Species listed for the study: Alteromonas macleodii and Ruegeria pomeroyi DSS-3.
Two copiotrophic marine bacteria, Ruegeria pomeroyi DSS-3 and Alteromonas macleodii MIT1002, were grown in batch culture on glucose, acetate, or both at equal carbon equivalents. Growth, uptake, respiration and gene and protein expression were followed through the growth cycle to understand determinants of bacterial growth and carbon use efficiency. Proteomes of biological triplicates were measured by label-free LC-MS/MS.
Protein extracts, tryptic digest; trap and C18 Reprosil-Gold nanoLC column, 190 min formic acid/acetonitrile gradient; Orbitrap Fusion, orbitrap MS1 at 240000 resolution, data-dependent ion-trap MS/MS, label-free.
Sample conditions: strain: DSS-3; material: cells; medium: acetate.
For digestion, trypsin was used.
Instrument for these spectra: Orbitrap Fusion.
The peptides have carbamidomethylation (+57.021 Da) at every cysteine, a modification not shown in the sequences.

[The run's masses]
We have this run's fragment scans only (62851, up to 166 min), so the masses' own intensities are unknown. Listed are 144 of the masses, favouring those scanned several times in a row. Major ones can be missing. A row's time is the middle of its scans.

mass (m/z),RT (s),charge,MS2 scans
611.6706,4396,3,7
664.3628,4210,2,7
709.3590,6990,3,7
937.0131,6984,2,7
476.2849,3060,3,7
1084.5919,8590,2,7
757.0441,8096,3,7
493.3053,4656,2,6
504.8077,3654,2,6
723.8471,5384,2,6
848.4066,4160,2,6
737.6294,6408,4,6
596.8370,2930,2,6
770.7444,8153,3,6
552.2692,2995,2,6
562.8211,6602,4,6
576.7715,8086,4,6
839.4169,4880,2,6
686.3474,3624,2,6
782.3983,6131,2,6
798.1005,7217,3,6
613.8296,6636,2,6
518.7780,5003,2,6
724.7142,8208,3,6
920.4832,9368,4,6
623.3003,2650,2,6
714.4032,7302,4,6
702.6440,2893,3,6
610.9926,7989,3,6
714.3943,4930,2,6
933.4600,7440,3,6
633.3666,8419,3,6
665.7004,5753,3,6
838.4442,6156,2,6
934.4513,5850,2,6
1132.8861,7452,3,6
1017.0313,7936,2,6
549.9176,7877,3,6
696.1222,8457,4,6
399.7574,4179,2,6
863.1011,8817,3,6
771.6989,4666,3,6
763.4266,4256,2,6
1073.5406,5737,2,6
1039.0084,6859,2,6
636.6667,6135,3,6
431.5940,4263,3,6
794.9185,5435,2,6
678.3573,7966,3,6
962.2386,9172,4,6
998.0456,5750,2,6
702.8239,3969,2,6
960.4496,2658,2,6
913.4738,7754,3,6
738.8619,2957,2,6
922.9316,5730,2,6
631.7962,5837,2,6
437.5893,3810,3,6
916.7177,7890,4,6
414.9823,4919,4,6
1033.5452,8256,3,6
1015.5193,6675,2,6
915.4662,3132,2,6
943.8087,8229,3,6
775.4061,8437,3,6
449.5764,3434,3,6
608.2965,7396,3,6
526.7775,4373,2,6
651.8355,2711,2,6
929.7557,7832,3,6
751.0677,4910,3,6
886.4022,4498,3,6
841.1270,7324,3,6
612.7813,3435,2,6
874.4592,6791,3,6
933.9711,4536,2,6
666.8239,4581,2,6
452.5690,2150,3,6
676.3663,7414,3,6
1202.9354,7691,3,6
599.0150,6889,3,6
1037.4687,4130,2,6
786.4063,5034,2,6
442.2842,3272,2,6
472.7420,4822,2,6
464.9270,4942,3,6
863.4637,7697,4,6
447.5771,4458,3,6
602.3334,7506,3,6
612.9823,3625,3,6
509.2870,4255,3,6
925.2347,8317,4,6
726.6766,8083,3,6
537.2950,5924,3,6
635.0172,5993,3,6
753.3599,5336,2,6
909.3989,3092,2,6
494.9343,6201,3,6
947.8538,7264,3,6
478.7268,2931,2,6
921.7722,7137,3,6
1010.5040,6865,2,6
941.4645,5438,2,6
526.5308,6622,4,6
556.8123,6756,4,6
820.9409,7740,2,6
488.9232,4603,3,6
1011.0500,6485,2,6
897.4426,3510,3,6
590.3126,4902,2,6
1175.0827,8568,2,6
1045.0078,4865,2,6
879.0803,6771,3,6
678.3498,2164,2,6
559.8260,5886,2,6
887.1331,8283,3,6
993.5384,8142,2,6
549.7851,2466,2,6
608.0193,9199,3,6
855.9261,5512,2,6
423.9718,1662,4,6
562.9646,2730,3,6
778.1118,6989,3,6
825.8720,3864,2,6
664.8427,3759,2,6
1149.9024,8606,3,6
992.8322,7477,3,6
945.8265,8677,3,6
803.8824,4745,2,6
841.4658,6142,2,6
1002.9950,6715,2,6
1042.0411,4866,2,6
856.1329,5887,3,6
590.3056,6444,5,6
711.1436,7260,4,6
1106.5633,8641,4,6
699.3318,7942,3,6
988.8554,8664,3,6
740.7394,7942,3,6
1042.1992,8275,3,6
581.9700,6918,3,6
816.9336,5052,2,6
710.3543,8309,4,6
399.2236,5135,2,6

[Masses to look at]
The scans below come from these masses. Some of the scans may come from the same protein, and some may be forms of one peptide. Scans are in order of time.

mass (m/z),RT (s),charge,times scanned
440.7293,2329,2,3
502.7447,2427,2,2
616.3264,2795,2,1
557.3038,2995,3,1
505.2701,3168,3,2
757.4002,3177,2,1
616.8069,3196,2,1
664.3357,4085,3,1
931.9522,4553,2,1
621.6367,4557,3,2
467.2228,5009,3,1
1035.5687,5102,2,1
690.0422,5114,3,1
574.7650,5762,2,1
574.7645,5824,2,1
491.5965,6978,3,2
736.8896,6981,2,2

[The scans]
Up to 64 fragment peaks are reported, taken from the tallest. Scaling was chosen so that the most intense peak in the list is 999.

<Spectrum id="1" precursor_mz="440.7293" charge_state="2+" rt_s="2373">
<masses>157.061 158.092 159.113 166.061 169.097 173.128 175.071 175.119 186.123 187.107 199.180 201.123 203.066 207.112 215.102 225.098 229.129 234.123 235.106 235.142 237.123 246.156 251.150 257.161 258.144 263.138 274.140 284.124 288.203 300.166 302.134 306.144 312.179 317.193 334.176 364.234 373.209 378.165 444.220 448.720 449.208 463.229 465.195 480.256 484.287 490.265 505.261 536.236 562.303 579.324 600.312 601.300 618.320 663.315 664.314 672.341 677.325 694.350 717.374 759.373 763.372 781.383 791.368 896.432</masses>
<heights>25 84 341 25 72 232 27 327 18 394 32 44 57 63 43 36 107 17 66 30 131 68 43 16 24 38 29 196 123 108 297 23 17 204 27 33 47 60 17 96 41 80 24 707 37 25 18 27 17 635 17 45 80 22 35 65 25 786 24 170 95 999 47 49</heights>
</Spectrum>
Fragment annotation: 175.119 y1 | 246.156 y2 | 317.193 y3 | 480.256 y4 | 579.324 y5 | 694.350 y6 | 781.383 y7 | 187.107 b2 | 302.134 b3 | 158.092 y1-NH3 | 229.129 y2-NH3 | 300.166 y3-NH3 | 463.229 y4-NH3 | 562.303 y5-NH3 | 677.325 y6-NH3 | 763.372 y7-H2O | 169.097 b2-H2O | 284.124 b3-H2O | 159.113 a2 | 274.140 a3 | 175.071 int SD-CO | 203.066 int SD | 207.112 int YA-CO | 215.102 int DV | 235.106 int YA | 235.142 int VY-CO | 263.138 int VY | 306.144 int YAA | 334.176 int VYA | 378.165 int DVY | 465.195 int SDVY
Hits:
- VSDVYAAR, probability 99%
Source protein: Protein translocase subunit SecD (secD, Q5LR11)

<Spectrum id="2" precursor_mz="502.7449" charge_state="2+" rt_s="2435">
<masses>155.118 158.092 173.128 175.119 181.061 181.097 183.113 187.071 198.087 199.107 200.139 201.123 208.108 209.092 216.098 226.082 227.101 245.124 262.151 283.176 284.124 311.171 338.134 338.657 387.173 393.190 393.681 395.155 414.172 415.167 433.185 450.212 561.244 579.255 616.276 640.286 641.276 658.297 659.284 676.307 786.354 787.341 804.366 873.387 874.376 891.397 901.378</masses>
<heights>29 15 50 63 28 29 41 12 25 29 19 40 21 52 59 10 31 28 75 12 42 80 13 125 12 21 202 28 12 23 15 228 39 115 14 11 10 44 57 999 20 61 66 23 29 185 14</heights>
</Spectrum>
Fragment annotation: 175.119 y1 | 262.151 y2 | 393.190 y3 | 450.212 y4 | 579.255 y5 | 676.307 y6 | 338.657 y6++ | 804.366 y7 | 891.397 y8 | 201.123 b2 | 158.092 y1-NH3 | 245.124 y2-NH3 | 433.185 y4-NH3 | 561.244 y5-H2O | 658.297 y6-H2O | 659.284 y6-NH3 | 786.354 y7-H2O | 787.341 y7-NH3 | 393.681 y7-H2O++ | 873.387 y8-H2O | 874.376 y8-NH3 | 183.113 b2-H2O | 311.171 b3-H2O | 173.128 a2 | 187.071 int EG | 198.087 int SQ-H2O | 199.107 int PE-CO | 209.092 int PE-H2O | 216.098 int SQ | 227.101 int PE | 284.124 int PEG | 415.167 int PEGM
Hits:
- ISQPEGMSR, probability 99%
Source protein: Protein translocase subunit SecD (secD, Q5LR11)

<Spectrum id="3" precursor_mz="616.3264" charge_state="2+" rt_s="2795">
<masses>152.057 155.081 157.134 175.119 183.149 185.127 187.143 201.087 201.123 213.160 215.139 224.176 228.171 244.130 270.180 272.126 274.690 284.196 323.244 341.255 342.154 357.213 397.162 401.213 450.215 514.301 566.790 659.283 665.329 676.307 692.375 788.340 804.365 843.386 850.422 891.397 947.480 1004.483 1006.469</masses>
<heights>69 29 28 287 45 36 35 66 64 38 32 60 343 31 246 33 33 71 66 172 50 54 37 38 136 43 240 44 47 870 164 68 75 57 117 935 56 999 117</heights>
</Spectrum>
Against scan 2, this peptide measures about 227.16 Da heavier. Shared peaks include that scan's y1, y4, y6, y7 and y8.
Fragment annotation: 175.119 y1 | 450.215 y4 | 676.307 y6 | 804.365 y7 | 891.397 y8 | 1004.483 y9 | 566.790 y10++ | 228.171 b2 | 341.255 b3 | 659.283 y6-NH3 | 323.244 b3-H2O | 201.123 int IS
Hits:
- VKISQPEGMSR, probability 99%
Source protein: Protein translocase subunit SecD (secD, Q5LR11)

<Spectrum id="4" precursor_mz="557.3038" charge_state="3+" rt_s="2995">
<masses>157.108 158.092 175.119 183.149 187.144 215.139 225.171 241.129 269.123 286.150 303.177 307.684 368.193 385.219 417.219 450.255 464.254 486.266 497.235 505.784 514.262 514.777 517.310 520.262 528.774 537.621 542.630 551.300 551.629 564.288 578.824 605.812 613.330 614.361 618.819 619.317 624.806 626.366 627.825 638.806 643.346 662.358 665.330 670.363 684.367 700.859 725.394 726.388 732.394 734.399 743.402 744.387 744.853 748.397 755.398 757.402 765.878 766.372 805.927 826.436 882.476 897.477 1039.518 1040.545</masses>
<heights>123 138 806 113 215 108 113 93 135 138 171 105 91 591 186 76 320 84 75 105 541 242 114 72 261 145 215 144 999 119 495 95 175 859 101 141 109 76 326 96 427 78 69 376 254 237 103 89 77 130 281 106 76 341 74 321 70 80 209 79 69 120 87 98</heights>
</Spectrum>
Fragment annotation: 175.119 y1 | 303.177 y2 | 517.310 y4 | 614.361 y5 | 307.684 y5++ | 743.402 y6 | 450.255 y7++ | 578.824 y10++ | 643.346 y11++ | 700.859 y12++ | 757.402 y13++ | 385.219 b3 | 514.262 b4 | 613.330 b5 | 464.254 b8++ | 528.774 b9++ | 627.825 b11++ | 684.367 b12++ | 748.397 b13++ | 157.108 y1-H2O | 158.092 y1-NH3 | 286.150 y2-NH3 | 725.394 y6-H2O | 882.476 y7-NH3 | 1040.545 y9-NH3 | 368.193 b3-NH3 | 497.235 b4-NH3 | 1039.518 b9-NH3 | 520.262 b9-NH3++ | 618.819 b11-H2O++ | 619.317 b11-NH3++ | 486.266 a4 | 551.300 precursor-H2O+++ | 551.629 precursor-NH3+++ | 187.144 int TI-CO | 215.139 int TI
Hits:
- RIDEVGTREPTIQR, probability 99%
Source protein: Protein translocase subunit SecD (secD, Q5LR11)

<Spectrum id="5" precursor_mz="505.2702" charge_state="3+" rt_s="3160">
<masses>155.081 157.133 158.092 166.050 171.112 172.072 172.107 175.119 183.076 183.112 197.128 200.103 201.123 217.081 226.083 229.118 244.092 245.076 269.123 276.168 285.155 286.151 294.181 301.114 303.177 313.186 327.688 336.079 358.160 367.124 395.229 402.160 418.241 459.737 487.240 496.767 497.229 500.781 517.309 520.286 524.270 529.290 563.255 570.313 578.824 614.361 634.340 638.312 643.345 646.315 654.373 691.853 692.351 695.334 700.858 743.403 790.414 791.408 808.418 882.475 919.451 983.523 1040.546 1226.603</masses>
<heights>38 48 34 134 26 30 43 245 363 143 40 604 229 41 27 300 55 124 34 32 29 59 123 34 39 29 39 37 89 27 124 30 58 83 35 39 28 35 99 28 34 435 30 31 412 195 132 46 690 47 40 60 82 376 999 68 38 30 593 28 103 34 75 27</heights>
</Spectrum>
Against scan 4, the neutral mass is about 156.10 Da lighter. The peaks in common include that scan's y1, y2, y4, y5, y6, y10++, y11++ and y12++. Moved by the same mass: scan 4's b3 to 229.118 (b2 here), b4 to 358.160 (b3 here).
Fragment annotation: 175.119 y1 | 303.177 y2 | 517.309 y4 | 614.361 y5 | 743.403 y6 | 500.781 y8++ | 529.290 y9++ | 578.824 y10++ | 643.345 y11++ | 700.858 y12++ | 229.118 b2 | 358.160 b3 | 158.092 y1-NH3 | 286.151 y2-NH3 | 882.475 y7-NH3 | 983.523 y8-NH3 | 1040.546 y9-NH3 | 520.286 y9-H2O++ | 570.313 y10-NH3++ | 634.340 y11-H2O++ | 691.853 y12-H2O++ | 692.351 y12-NH3++ | 201.123 a2 | 217.081 int DE-CO | 245.076 int DE
Hits:
- IDEVGTREPTIQR, probability 99%
Source protein: Protein translocase subunit SecD (secD, Q5LR11)

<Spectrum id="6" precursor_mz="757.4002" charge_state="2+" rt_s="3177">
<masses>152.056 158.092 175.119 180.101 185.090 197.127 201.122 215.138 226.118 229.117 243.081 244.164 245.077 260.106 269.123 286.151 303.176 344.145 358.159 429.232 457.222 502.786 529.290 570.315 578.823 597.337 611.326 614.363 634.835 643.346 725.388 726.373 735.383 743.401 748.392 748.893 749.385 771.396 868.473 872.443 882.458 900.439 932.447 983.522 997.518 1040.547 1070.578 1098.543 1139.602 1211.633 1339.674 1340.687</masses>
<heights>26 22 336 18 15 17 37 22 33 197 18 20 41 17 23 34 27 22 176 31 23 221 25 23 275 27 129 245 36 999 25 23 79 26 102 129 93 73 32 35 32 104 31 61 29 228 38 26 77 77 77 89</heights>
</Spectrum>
Same neutral mass as scan 5, at another charge and at about the same time. Shared peaks include scan 5's b3, y1, y2, y5, y6, y9++, y10++ and y11++.
Fragment annotation: 175.119 y1 | 303.176 y2 | 614.363 y5 | 743.401 y6 | 529.290 y9++ | 578.823 y10++ | 643.346 y11++ | 229.117 b2 | 358.159 b3 | 457.222 b4 | 771.396 b7 | 900.439 b8 | 1098.543 b10 | 1211.633 b11 | 1339.674 b12 | 158.092 y1-NH3 | 286.151 y2-NH3 | 597.337 y5-NH3 | 725.388 y6-H2O | 726.373 y6-NH3 | 983.522 y8-NH3 | 1040.547 y9-NH3 | 1139.602 y10-NH3 | 570.315 y10-NH3++ | 634.835 y11-NH3++ | 201.122 a2 | 429.232 a4 | 872.443 a8 | 748.392 precursor-H2O++ | 748.893 precursor-NH3++ | 197.127 int TI-H2O | 215.138 int TI | 245.077 int DE | 344.145 int DEV | 1340.687 b12 13C
Hits:
- IDEVGTREPTIQR, probability 99%
Source protein: Protein translocase subunit SecD (secD, Q5LR11)

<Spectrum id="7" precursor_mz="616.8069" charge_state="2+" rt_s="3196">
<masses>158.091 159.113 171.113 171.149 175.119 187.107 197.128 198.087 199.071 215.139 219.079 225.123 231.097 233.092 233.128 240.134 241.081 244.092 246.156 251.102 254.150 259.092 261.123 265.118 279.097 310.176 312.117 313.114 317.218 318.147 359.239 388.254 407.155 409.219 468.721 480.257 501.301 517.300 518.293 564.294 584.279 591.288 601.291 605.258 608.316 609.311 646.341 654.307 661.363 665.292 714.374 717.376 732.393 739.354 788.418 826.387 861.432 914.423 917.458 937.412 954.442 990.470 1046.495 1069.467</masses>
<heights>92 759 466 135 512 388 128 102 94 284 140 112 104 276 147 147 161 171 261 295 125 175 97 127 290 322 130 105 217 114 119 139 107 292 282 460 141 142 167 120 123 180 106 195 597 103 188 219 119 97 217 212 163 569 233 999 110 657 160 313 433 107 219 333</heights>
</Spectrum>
Fragment annotation: 518.293 y5 | 732.393 y7 | 861.432 y8 | 990.470 y9 | 914.423 b8 | 714.374 y7-H2O | 225.123 b2-H2O | 1069.467 b10-NH3 | 215.139 a2
Hits:
- ELEEDVAQTAK, probability 90%
Source protein: Sec-independent protein translocase protein TatA (tatA, Q5LQ13)

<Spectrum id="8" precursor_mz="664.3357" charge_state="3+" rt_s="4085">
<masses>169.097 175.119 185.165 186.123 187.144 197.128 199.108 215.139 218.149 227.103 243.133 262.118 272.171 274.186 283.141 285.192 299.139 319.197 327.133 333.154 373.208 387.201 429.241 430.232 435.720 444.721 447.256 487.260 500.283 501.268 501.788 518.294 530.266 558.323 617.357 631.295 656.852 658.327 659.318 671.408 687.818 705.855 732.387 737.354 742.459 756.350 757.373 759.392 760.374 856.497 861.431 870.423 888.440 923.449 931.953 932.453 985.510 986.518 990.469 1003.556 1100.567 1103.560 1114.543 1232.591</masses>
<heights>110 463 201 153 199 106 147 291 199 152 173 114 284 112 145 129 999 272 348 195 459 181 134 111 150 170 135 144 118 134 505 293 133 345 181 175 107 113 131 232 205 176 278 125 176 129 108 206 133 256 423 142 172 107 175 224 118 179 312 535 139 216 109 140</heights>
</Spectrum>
Compared with scan 7, this peptide measures about 758.39 Da heavier. Shared peaks include that scan's y5, y7, y8 and y9.
Fragment annotation: 218.149 y2 | 319.197 y3 | 447.256 y4 | 518.294 y5 | 617.357 y6 | 732.387 y7 | 861.431 y8 | 990.469 y9 | 1103.560 y10 | 1232.591 y11 | 931.953 y18++ | 186.123 b2 | 285.192 b3 | 487.260 b5 | 631.295 b7 | 759.392 b8 | 888.440 b9 | 444.721 b9++ | 501.268 b10++ | 687.818 b13++ | 737.354 b14++ | 429.241 y4-H2O | 430.232 y4-NH3 | 500.283 y5-H2O | 923.449 y18-NH3++ | 169.097 b2-NH3 | 870.423 b9-H2O | 435.720 b9-H2O++ | 658.327 precursor-H2O+++ | 932.453 y18++ 13C
Hits:
- KGVSDGSKELEEDVAQTAK, probability 99%
Source protein: Sec-independent protein translocase protein TatA (tatA, Q5LQ13)

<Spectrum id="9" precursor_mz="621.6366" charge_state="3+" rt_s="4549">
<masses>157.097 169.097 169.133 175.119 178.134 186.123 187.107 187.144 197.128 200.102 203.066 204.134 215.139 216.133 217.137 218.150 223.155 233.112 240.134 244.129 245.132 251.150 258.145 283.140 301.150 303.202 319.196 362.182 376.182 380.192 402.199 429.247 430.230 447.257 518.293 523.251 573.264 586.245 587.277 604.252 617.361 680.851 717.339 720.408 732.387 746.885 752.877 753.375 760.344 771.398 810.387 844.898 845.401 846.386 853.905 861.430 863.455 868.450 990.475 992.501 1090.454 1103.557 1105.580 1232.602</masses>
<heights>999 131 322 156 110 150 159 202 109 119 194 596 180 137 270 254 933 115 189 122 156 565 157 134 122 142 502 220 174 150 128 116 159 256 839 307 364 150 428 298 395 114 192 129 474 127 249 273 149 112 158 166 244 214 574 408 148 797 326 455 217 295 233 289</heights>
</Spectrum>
Compared with scan 8, the neutral mass is about 128.10 Da lighter. Shared peaks include that scan's y4, y5, y6, y7, y8, y9, y10 and y11. Moved by the same mass: that scan's b3 to 157.097 (b2 here), b9 to 760.344 (b8 here).
Fragment annotation: 218.150 y2 | 319.196 y3 | 447.257 y4 | 518.293 y5 | 617.361 y6 | 732.387 y7 | 861.430 y8 | 990.475 y9 | 1103.557 y10 | 1232.602 y11 | 680.851 y12++ | 752.877 y14++ | 810.387 y15++ | 853.905 y16++ | 157.097 b2 | 244.129 b3 | 760.344 b8 | 429.247 y4-H2O | 430.230 y4-NH3 | 844.898 y16-H2O++ | 845.401 y16-NH3++ | 216.133 a3 | 169.097 int VS-H2O | 187.107 int VS | 200.102 int AQ | 203.066 int SD | 240.134 int KE-H2O | 258.145 int KE | 283.140 int AQT-H2O | 301.150 int AQT | 402.199 int GSKE | 753.375 y14++ 13C
Hits:
- GVSDGSKELEEDVAQTAK, probability 99%
Source protein: Sec-independent protein translocase protein TatA (tatA, Q5LQ13)

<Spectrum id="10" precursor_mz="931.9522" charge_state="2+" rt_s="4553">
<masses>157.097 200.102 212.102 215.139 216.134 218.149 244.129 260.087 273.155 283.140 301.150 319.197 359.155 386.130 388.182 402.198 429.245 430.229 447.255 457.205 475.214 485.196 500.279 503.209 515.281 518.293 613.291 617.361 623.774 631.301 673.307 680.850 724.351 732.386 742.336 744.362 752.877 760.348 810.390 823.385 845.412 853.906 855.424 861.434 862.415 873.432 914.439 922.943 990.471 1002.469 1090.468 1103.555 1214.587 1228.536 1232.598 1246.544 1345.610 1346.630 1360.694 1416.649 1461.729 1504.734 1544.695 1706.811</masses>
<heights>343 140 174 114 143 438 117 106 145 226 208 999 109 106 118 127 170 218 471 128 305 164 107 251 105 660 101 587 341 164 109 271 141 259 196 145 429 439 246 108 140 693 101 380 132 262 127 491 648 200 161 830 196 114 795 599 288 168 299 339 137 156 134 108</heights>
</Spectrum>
Same neutral mass as scan 9, at another charge and at about the same time. Shared peaks include scan 9's y8, y9, y10, y11, y12++, y14++, y15++ and y16++.
Fragment annotation: 218.149 y2 | 319.197 y3 | 447.255 y4 | 518.293 y5 | 617.361 y6 | 732.386 y7 | 861.434 y8 | 990.471 y9 | 1103.555 y10 | 1232.598 y11 | 1360.694 y12 | 680.850 y12++ | 1504.734 y14 | 752.877 y14++ | 810.390 y15++ | 1706.811 y16 | 853.906 y16++ | 157.097 b2 | 244.129 b3 | 359.155 b4 | 503.209 b6 | 631.301 b7 | 760.348 b8 | 873.432 b9 | 1002.469 b10 | 1246.544 b12 | 623.774 b12++ | 1345.610 b13 | 673.307 b13++ | 1416.649 b14 | 1544.695 b15 | 823.385 b16++ | 429.245 y4-H2O | 430.229 y4-NH3 | 500.279 y5-H2O | 1214.587 y11-H2O | 744.362 y14-NH3++ | 485.196 b6-H2O | 613.291 b7-H2O | 742.336 b8-H2O | 855.424 b9-H2O | 1228.536 b12-H2O | 216.134 a3 | 475.214 a6 | 922.943 precursor-H2O++ | 200.102 int AQ | 260.087 int SDG | 273.155 int GSK | 283.140 int AQT-H2O | 301.150 int AQT | 388.182 int DGSK | 402.198 int GSKE
Hits:
- GVSDGSKELEEDVAQTAK, probability 99%
Source protein: Sec-independent protein translocase protein TatA (tatA, Q5LQ13)

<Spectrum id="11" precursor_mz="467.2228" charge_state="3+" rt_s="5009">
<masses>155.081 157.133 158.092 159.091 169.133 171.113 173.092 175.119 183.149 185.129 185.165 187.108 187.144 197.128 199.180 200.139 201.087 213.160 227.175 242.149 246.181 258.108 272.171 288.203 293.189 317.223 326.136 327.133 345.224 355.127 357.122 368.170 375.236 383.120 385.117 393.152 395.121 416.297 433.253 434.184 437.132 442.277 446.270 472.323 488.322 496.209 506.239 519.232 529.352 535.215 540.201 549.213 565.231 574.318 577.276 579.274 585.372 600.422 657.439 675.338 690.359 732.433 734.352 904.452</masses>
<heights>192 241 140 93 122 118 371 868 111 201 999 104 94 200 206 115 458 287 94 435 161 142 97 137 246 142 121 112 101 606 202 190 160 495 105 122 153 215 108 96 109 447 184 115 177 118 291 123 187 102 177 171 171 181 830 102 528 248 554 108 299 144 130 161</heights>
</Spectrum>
Fragment annotation: no ion series assigned
Hits: unknown

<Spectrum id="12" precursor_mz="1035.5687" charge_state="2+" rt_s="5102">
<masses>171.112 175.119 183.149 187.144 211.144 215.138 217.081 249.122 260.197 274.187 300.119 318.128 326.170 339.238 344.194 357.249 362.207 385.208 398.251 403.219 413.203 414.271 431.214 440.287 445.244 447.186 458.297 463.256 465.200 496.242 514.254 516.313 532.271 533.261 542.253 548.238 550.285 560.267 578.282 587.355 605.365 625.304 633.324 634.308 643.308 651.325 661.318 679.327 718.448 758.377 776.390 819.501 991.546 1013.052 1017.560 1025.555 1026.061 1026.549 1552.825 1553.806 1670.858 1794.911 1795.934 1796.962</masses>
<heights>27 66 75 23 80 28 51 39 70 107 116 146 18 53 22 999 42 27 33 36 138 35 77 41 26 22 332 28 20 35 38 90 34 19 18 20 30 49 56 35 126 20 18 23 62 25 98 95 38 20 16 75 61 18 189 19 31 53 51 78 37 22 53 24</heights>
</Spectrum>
Fragment annotation: 175.119 y1 | 274.187 y2 | 516.313 y4 | 1670.858 y16 | 171.112 b2 | 398.251 b4 | 1794.911 b18 | 1025.555 precursor-H2O++ | 1026.061 precursor-H2O++ 13C
Hits:
- GLARPIQTLTGAGSNDIEVR picked at isotope +2, probability 70%
Source protein: Protein translocase subunit SecD (secD, Q5LR11), if the peptide is right

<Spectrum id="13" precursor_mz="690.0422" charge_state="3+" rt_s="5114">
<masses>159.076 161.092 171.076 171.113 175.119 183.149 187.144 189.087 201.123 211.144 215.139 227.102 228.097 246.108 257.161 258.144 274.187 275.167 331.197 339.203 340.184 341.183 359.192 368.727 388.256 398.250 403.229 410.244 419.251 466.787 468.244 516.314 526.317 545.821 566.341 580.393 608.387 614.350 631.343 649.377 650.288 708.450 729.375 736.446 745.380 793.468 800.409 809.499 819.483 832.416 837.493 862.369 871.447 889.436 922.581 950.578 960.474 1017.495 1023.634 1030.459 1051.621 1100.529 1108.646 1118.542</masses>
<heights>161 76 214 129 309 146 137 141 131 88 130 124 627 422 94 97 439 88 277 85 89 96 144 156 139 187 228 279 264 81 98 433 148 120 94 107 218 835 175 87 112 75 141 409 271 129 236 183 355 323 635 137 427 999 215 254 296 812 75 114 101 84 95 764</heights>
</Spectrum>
Fragment annotation: 175.119 y1 | 274.187 y2 | 403.229 y3 | 516.314 y4 | 631.343 y5 | 745.380 y6 | 832.416 y7 | 889.436 y8 | 960.474 y9 | 1017.495 y10 | 1118.542 y11 | 171.113 b2 | 398.250 b4 | 608.387 b6 | 736.446 b7 | 368.727 b7++ | 837.493 b8 | 419.251 b8++ | 950.578 b9 | 1051.621 b10 | 526.317 b10++ | 1108.646 b11 | 257.161 y2-NH3 | 1100.529 y11-H2O | 819.483 b8-H2O | 410.244 b8-H2O++ | 466.787 b9-H2O++ | 545.821 b11-H2O++ | 580.393 a6 | 708.450 a7 | 809.499 a8 | 922.581 a9 | 1023.634 a10 | 159.076 int TG | 183.149 int PI-CO | 187.144 int TL-CO | 211.144 int PI | 215.139 int TL | 339.203 int PIQ
Hits:
- GLARPIQTLTGAGSNDIEVR, probability 99%
Source protein: Protein translocase subunit SecD (secD, Q5LR11)
Probably mixed in: STGLFAADPELQK, charge 2, m/z 688.86; its peaks: 189.087 b2 | 246.108 b3 | 359.192 b4 | 388.256 y3 | 614.350 y5 | 729.375 y6 | 800.409 y7 | 871.447 y8

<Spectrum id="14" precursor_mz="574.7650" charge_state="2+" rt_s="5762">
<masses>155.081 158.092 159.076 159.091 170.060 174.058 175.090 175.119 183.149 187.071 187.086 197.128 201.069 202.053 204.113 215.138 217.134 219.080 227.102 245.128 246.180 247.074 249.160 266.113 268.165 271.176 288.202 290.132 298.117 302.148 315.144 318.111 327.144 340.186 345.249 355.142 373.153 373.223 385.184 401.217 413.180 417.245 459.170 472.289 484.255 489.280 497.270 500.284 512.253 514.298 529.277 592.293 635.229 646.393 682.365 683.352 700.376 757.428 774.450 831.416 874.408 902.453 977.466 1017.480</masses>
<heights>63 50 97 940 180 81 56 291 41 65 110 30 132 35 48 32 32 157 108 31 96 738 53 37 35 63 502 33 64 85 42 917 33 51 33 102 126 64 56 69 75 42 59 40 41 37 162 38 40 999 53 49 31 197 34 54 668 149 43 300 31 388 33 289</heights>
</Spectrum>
Fragment annotation: 175.119 y1 | 288.202 y2 | 417.245 y3 | 514.298 y4 | 700.376 y5 | 831.416 y6 | 902.453 y7 | 1017.480 y8 | 247.074 b2 | 318.111 b3 | 635.229 b5 | 158.092 y1-NH3 | 271.176 y2-NH3 | 497.270 y4-NH3 | 682.365 y5-H2O | 683.352 y5-NH3 | 219.080 a2 | 227.102 int PE | 340.186 int PEI | 413.180 int WPE | 159.091 imm(W)
Hits:
- MDAMWPEIR, probability 99%
Source protein: Protein translocase subunit SecD (secD, Q5LR11)
Probably mixed in: DAWQGPFVVK, charge 2, m/z 573.80; its peaks: 187.071 b2 | 246.180 y2 | 345.249 y3 | 373.153 b3 | 646.393 y6 | 774.450 y7

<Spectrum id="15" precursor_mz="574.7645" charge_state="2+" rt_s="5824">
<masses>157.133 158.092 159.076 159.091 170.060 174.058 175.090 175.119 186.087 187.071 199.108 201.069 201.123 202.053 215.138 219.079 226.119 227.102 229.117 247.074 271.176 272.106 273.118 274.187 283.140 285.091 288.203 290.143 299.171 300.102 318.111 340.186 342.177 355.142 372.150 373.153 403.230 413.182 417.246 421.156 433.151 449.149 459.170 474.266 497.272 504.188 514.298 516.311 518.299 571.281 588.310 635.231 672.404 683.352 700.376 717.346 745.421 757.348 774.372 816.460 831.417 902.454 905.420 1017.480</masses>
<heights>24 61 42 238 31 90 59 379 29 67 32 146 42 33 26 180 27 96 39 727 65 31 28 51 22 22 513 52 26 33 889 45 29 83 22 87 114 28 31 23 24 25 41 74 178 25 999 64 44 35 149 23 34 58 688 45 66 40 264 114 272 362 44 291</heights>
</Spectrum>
The same precursor as scan 14. Recurring here: that scan's y1, y2, y3, y4, y5, y6, y7 and y8.
Fragment annotation: 175.119 y1 | 288.203 y2 | 417.246 y3 | 514.298 y4 | 700.376 y5 | 831.417 y6 | 902.454 y7 | 1017.480 y8 | 247.074 b2 | 318.111 b3 | 449.149 b4 | 635.231 b5 | 158.092 y1-NH3 | 271.176 y2-NH3 | 497.272 y4-NH3 | 683.352 y5-NH3 | 342.177 y5-NH3++ | 300.102 b3-H2O | 219.079 a2 | 421.156 a4 | 159.076 int DA-CO | 187.071 int DA | 199.108 int PE-CO | 227.102 int PE | 340.186 int PEI | 413.182 int WPE | 504.188 int DAMW | 159.091 imm(W)
Hits:
- MDAMWPEIR, probability 99%
Source protein: Protein translocase subunit SecD (secD, Q5LR11)
Probably mixed in: KFEILGGAMGENALDR, charge 3, m/z 574.29; its peaks: 403.230 y3 | 474.266 y4 | 518.299 b4 | 588.310 y5 | 745.421 b7 | 774.372 y7 | 816.460 b8

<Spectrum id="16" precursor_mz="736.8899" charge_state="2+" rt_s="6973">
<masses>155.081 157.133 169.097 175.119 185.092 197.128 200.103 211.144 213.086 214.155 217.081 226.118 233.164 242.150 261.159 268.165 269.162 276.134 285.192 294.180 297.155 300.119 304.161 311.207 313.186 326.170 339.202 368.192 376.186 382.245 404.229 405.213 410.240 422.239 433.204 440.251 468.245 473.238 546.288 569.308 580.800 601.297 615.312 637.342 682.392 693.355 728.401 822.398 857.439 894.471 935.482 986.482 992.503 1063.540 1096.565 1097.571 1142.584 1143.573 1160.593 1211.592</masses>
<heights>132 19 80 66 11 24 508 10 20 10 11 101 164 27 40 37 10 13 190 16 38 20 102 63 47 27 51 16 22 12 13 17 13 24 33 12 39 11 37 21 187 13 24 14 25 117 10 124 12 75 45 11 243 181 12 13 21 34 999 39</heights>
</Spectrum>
Fragment annotation: 175.119 y1 | 304.161 y2 | 433.204 y3 | 546.288 y4 | 693.355 y5 | 822.398 y6 | 935.482 y7 | 468.245 y7++ | 992.503 y8 | 1063.540 y9 | 1160.593 y10 | 580.800 y10++ | 637.342 y11++ | 200.103 b3 | 313.186 b4 | 410.240 b5 | 1142.584 y10-H2O | 1143.573 y10-NH3 | 285.192 a4 | 382.245 a5 | 169.097 int PA | 211.144 int LP | 226.118 int PAG | 242.150 int GAL | 339.202 int GALP | 615.312 int PAGLEF
Hits:
- AGALPAGLEFLEER, probability 99%
Source protein: Protein translocase subunit SecD (secD, Q5LR11)
Probably mixed in: FIDTTPDLFQFK, charge 2, m/z 736.38; its peaks: 261.159 b2 | 294.180 y2 | 376.186 b3 | 422.239 y3 | 569.308 y4 | 682.392 y5 | 894.471 y7 | 1096.565 y9 | 1211.592 y10

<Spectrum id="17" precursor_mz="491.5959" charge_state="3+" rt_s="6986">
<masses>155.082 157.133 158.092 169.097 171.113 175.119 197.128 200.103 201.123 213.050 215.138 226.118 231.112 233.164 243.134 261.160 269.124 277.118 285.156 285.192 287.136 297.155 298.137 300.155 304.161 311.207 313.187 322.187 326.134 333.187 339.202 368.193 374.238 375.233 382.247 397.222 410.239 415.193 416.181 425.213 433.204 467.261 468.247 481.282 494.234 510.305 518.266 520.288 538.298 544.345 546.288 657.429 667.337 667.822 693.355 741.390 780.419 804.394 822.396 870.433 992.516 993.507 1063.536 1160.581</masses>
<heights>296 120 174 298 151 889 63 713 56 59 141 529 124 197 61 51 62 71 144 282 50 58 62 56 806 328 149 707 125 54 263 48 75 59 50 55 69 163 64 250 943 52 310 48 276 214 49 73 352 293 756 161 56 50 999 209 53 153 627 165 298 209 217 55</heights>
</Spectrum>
The same neutral mass as scan 16, in a different charge state and at about the same time. Recurring here: that scan's y1, y2, y3, y4, y5, y6, y7++ and y9.
Fragment annotation: 175.119 y1 | 304.161 y2 | 433.204 y3 | 546.288 y4 | 693.355 y5 | 822.396 y6 | 468.247 y7++ | 1063.536 y9 | 200.103 b3 | 313.187 b4 | 410.239 b5 | 538.298 b7 | 780.419 b9 | 158.092 y1-NH3 | 287.136 y2-NH3 | 415.193 y3-H2O | 416.181 y3-NH3 | 804.394 y6-H2O | 520.288 b7-H2O | 285.192 a4 | 382.247 a5 | 510.305 a7 | 169.097 int PA | 171.113 int GL | 215.138 int LE-CO | 226.118 int PAG | 233.164 int FL-CO | 243.134 int LE | 261.160 int FL | 277.118 int EF | 300.155 int GLE | 339.202 int GALP
Hits:
- AGALPAGLEFLEER, probability 99%
Source protein: Protein translocase subunit SecD (secD, Q5LR11)

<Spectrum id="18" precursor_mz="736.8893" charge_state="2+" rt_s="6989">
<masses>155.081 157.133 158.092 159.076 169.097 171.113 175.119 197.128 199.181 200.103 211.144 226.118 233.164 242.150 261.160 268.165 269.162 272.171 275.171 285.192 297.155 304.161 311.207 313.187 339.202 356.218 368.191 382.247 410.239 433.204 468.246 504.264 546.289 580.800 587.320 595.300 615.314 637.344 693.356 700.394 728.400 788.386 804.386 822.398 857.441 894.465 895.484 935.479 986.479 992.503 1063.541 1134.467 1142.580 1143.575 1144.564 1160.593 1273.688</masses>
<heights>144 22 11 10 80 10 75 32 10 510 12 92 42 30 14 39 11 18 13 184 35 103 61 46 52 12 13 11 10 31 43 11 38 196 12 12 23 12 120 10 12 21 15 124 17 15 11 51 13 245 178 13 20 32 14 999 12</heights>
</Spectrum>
The same precursor as scan 16 and at about the same time. Recurring here: scan 16's y6, y7, y7++, y8, y9, y10, y10++ and y11++.
Fragment annotation: 175.119 y1 | 304.161 y2 | 433.204 y3 | 546.289 y4 | 693.356 y5 | 822.398 y6 | 935.479 y7 | 468.246 y7++ | 992.503 y8 | 1063.541 y9 | 1160.593 y10 | 580.800 y10++ | 1273.688 y11 | 637.344 y11++ | 200.103 b3 | 313.187 b4 | 410.239 b5 | 158.092 y1-NH3 | 804.386 y6-H2O | 1142.580 y10-H2O | 1143.575 y10-NH3 | 285.192 a4 | 382.247 a5 | 169.097 int PA | 171.113 int GL | 211.144 int LP | 226.118 int PAG | 233.164 int FL-CO | 242.150 int GAL | 261.160 int FL | 339.202 int GALP | 615.314 int PAGLEF
Hits:
- AGALPAGLEFLEER, probability 99%
Source protein: Protein translocase subunit SecD (secD, Q5LR11)

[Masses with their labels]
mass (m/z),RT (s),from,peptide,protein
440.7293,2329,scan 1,VSDVYAAR,secD
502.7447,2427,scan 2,ISQPEGMSR,secD
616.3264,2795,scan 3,VKISQPEGMSR,secD
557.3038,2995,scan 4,RIDEVGTREPTIQR,secD
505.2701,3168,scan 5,IDEVGTREPTIQR,secD
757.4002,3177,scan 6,IDEVGTREPTIQR,secD
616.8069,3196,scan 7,ELEEDVAQTAK,tatA
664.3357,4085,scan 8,KGVSDGSKELEEDVAQTAK,tatA
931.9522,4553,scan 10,GVSDGSKELEEDVAQTAK,tatA
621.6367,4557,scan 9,GVSDGSKELEEDVAQTAK,tatA
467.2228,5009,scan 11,no label,-
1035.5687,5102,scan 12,GLARPIQTLTGAGSNDIEVR picked at isotope +2 (uncertain),"secD, if the peptide is right"
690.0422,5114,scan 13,GLARPIQTLTGAGSNDIEVR,secD
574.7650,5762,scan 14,MDAMWPEIR,secD
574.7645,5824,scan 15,MDAMWPEIR,secD
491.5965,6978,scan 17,AGALPAGLEFLEER,secD
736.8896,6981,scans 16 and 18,AGALPAGLEFLEER,secD

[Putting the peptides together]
- Scans 1, 2, 3, 4, 5, 6, 13, 14, 15, 16, 17 and 18: 8 peptides of Protein translocase subunit SecD (secD, Q5LR11). These scans cover residues 85-101, 126-136, 143-162, 195-208 and 365-378 of its 553 residues. Scan 12 may belong here too.
- Scans 7, 8, 9 and 10: 3 peptides of Sec-independent protein translocase protein TatA (tatA, Q5LQ13). These scans cover residues 42-60 of its 71 residues.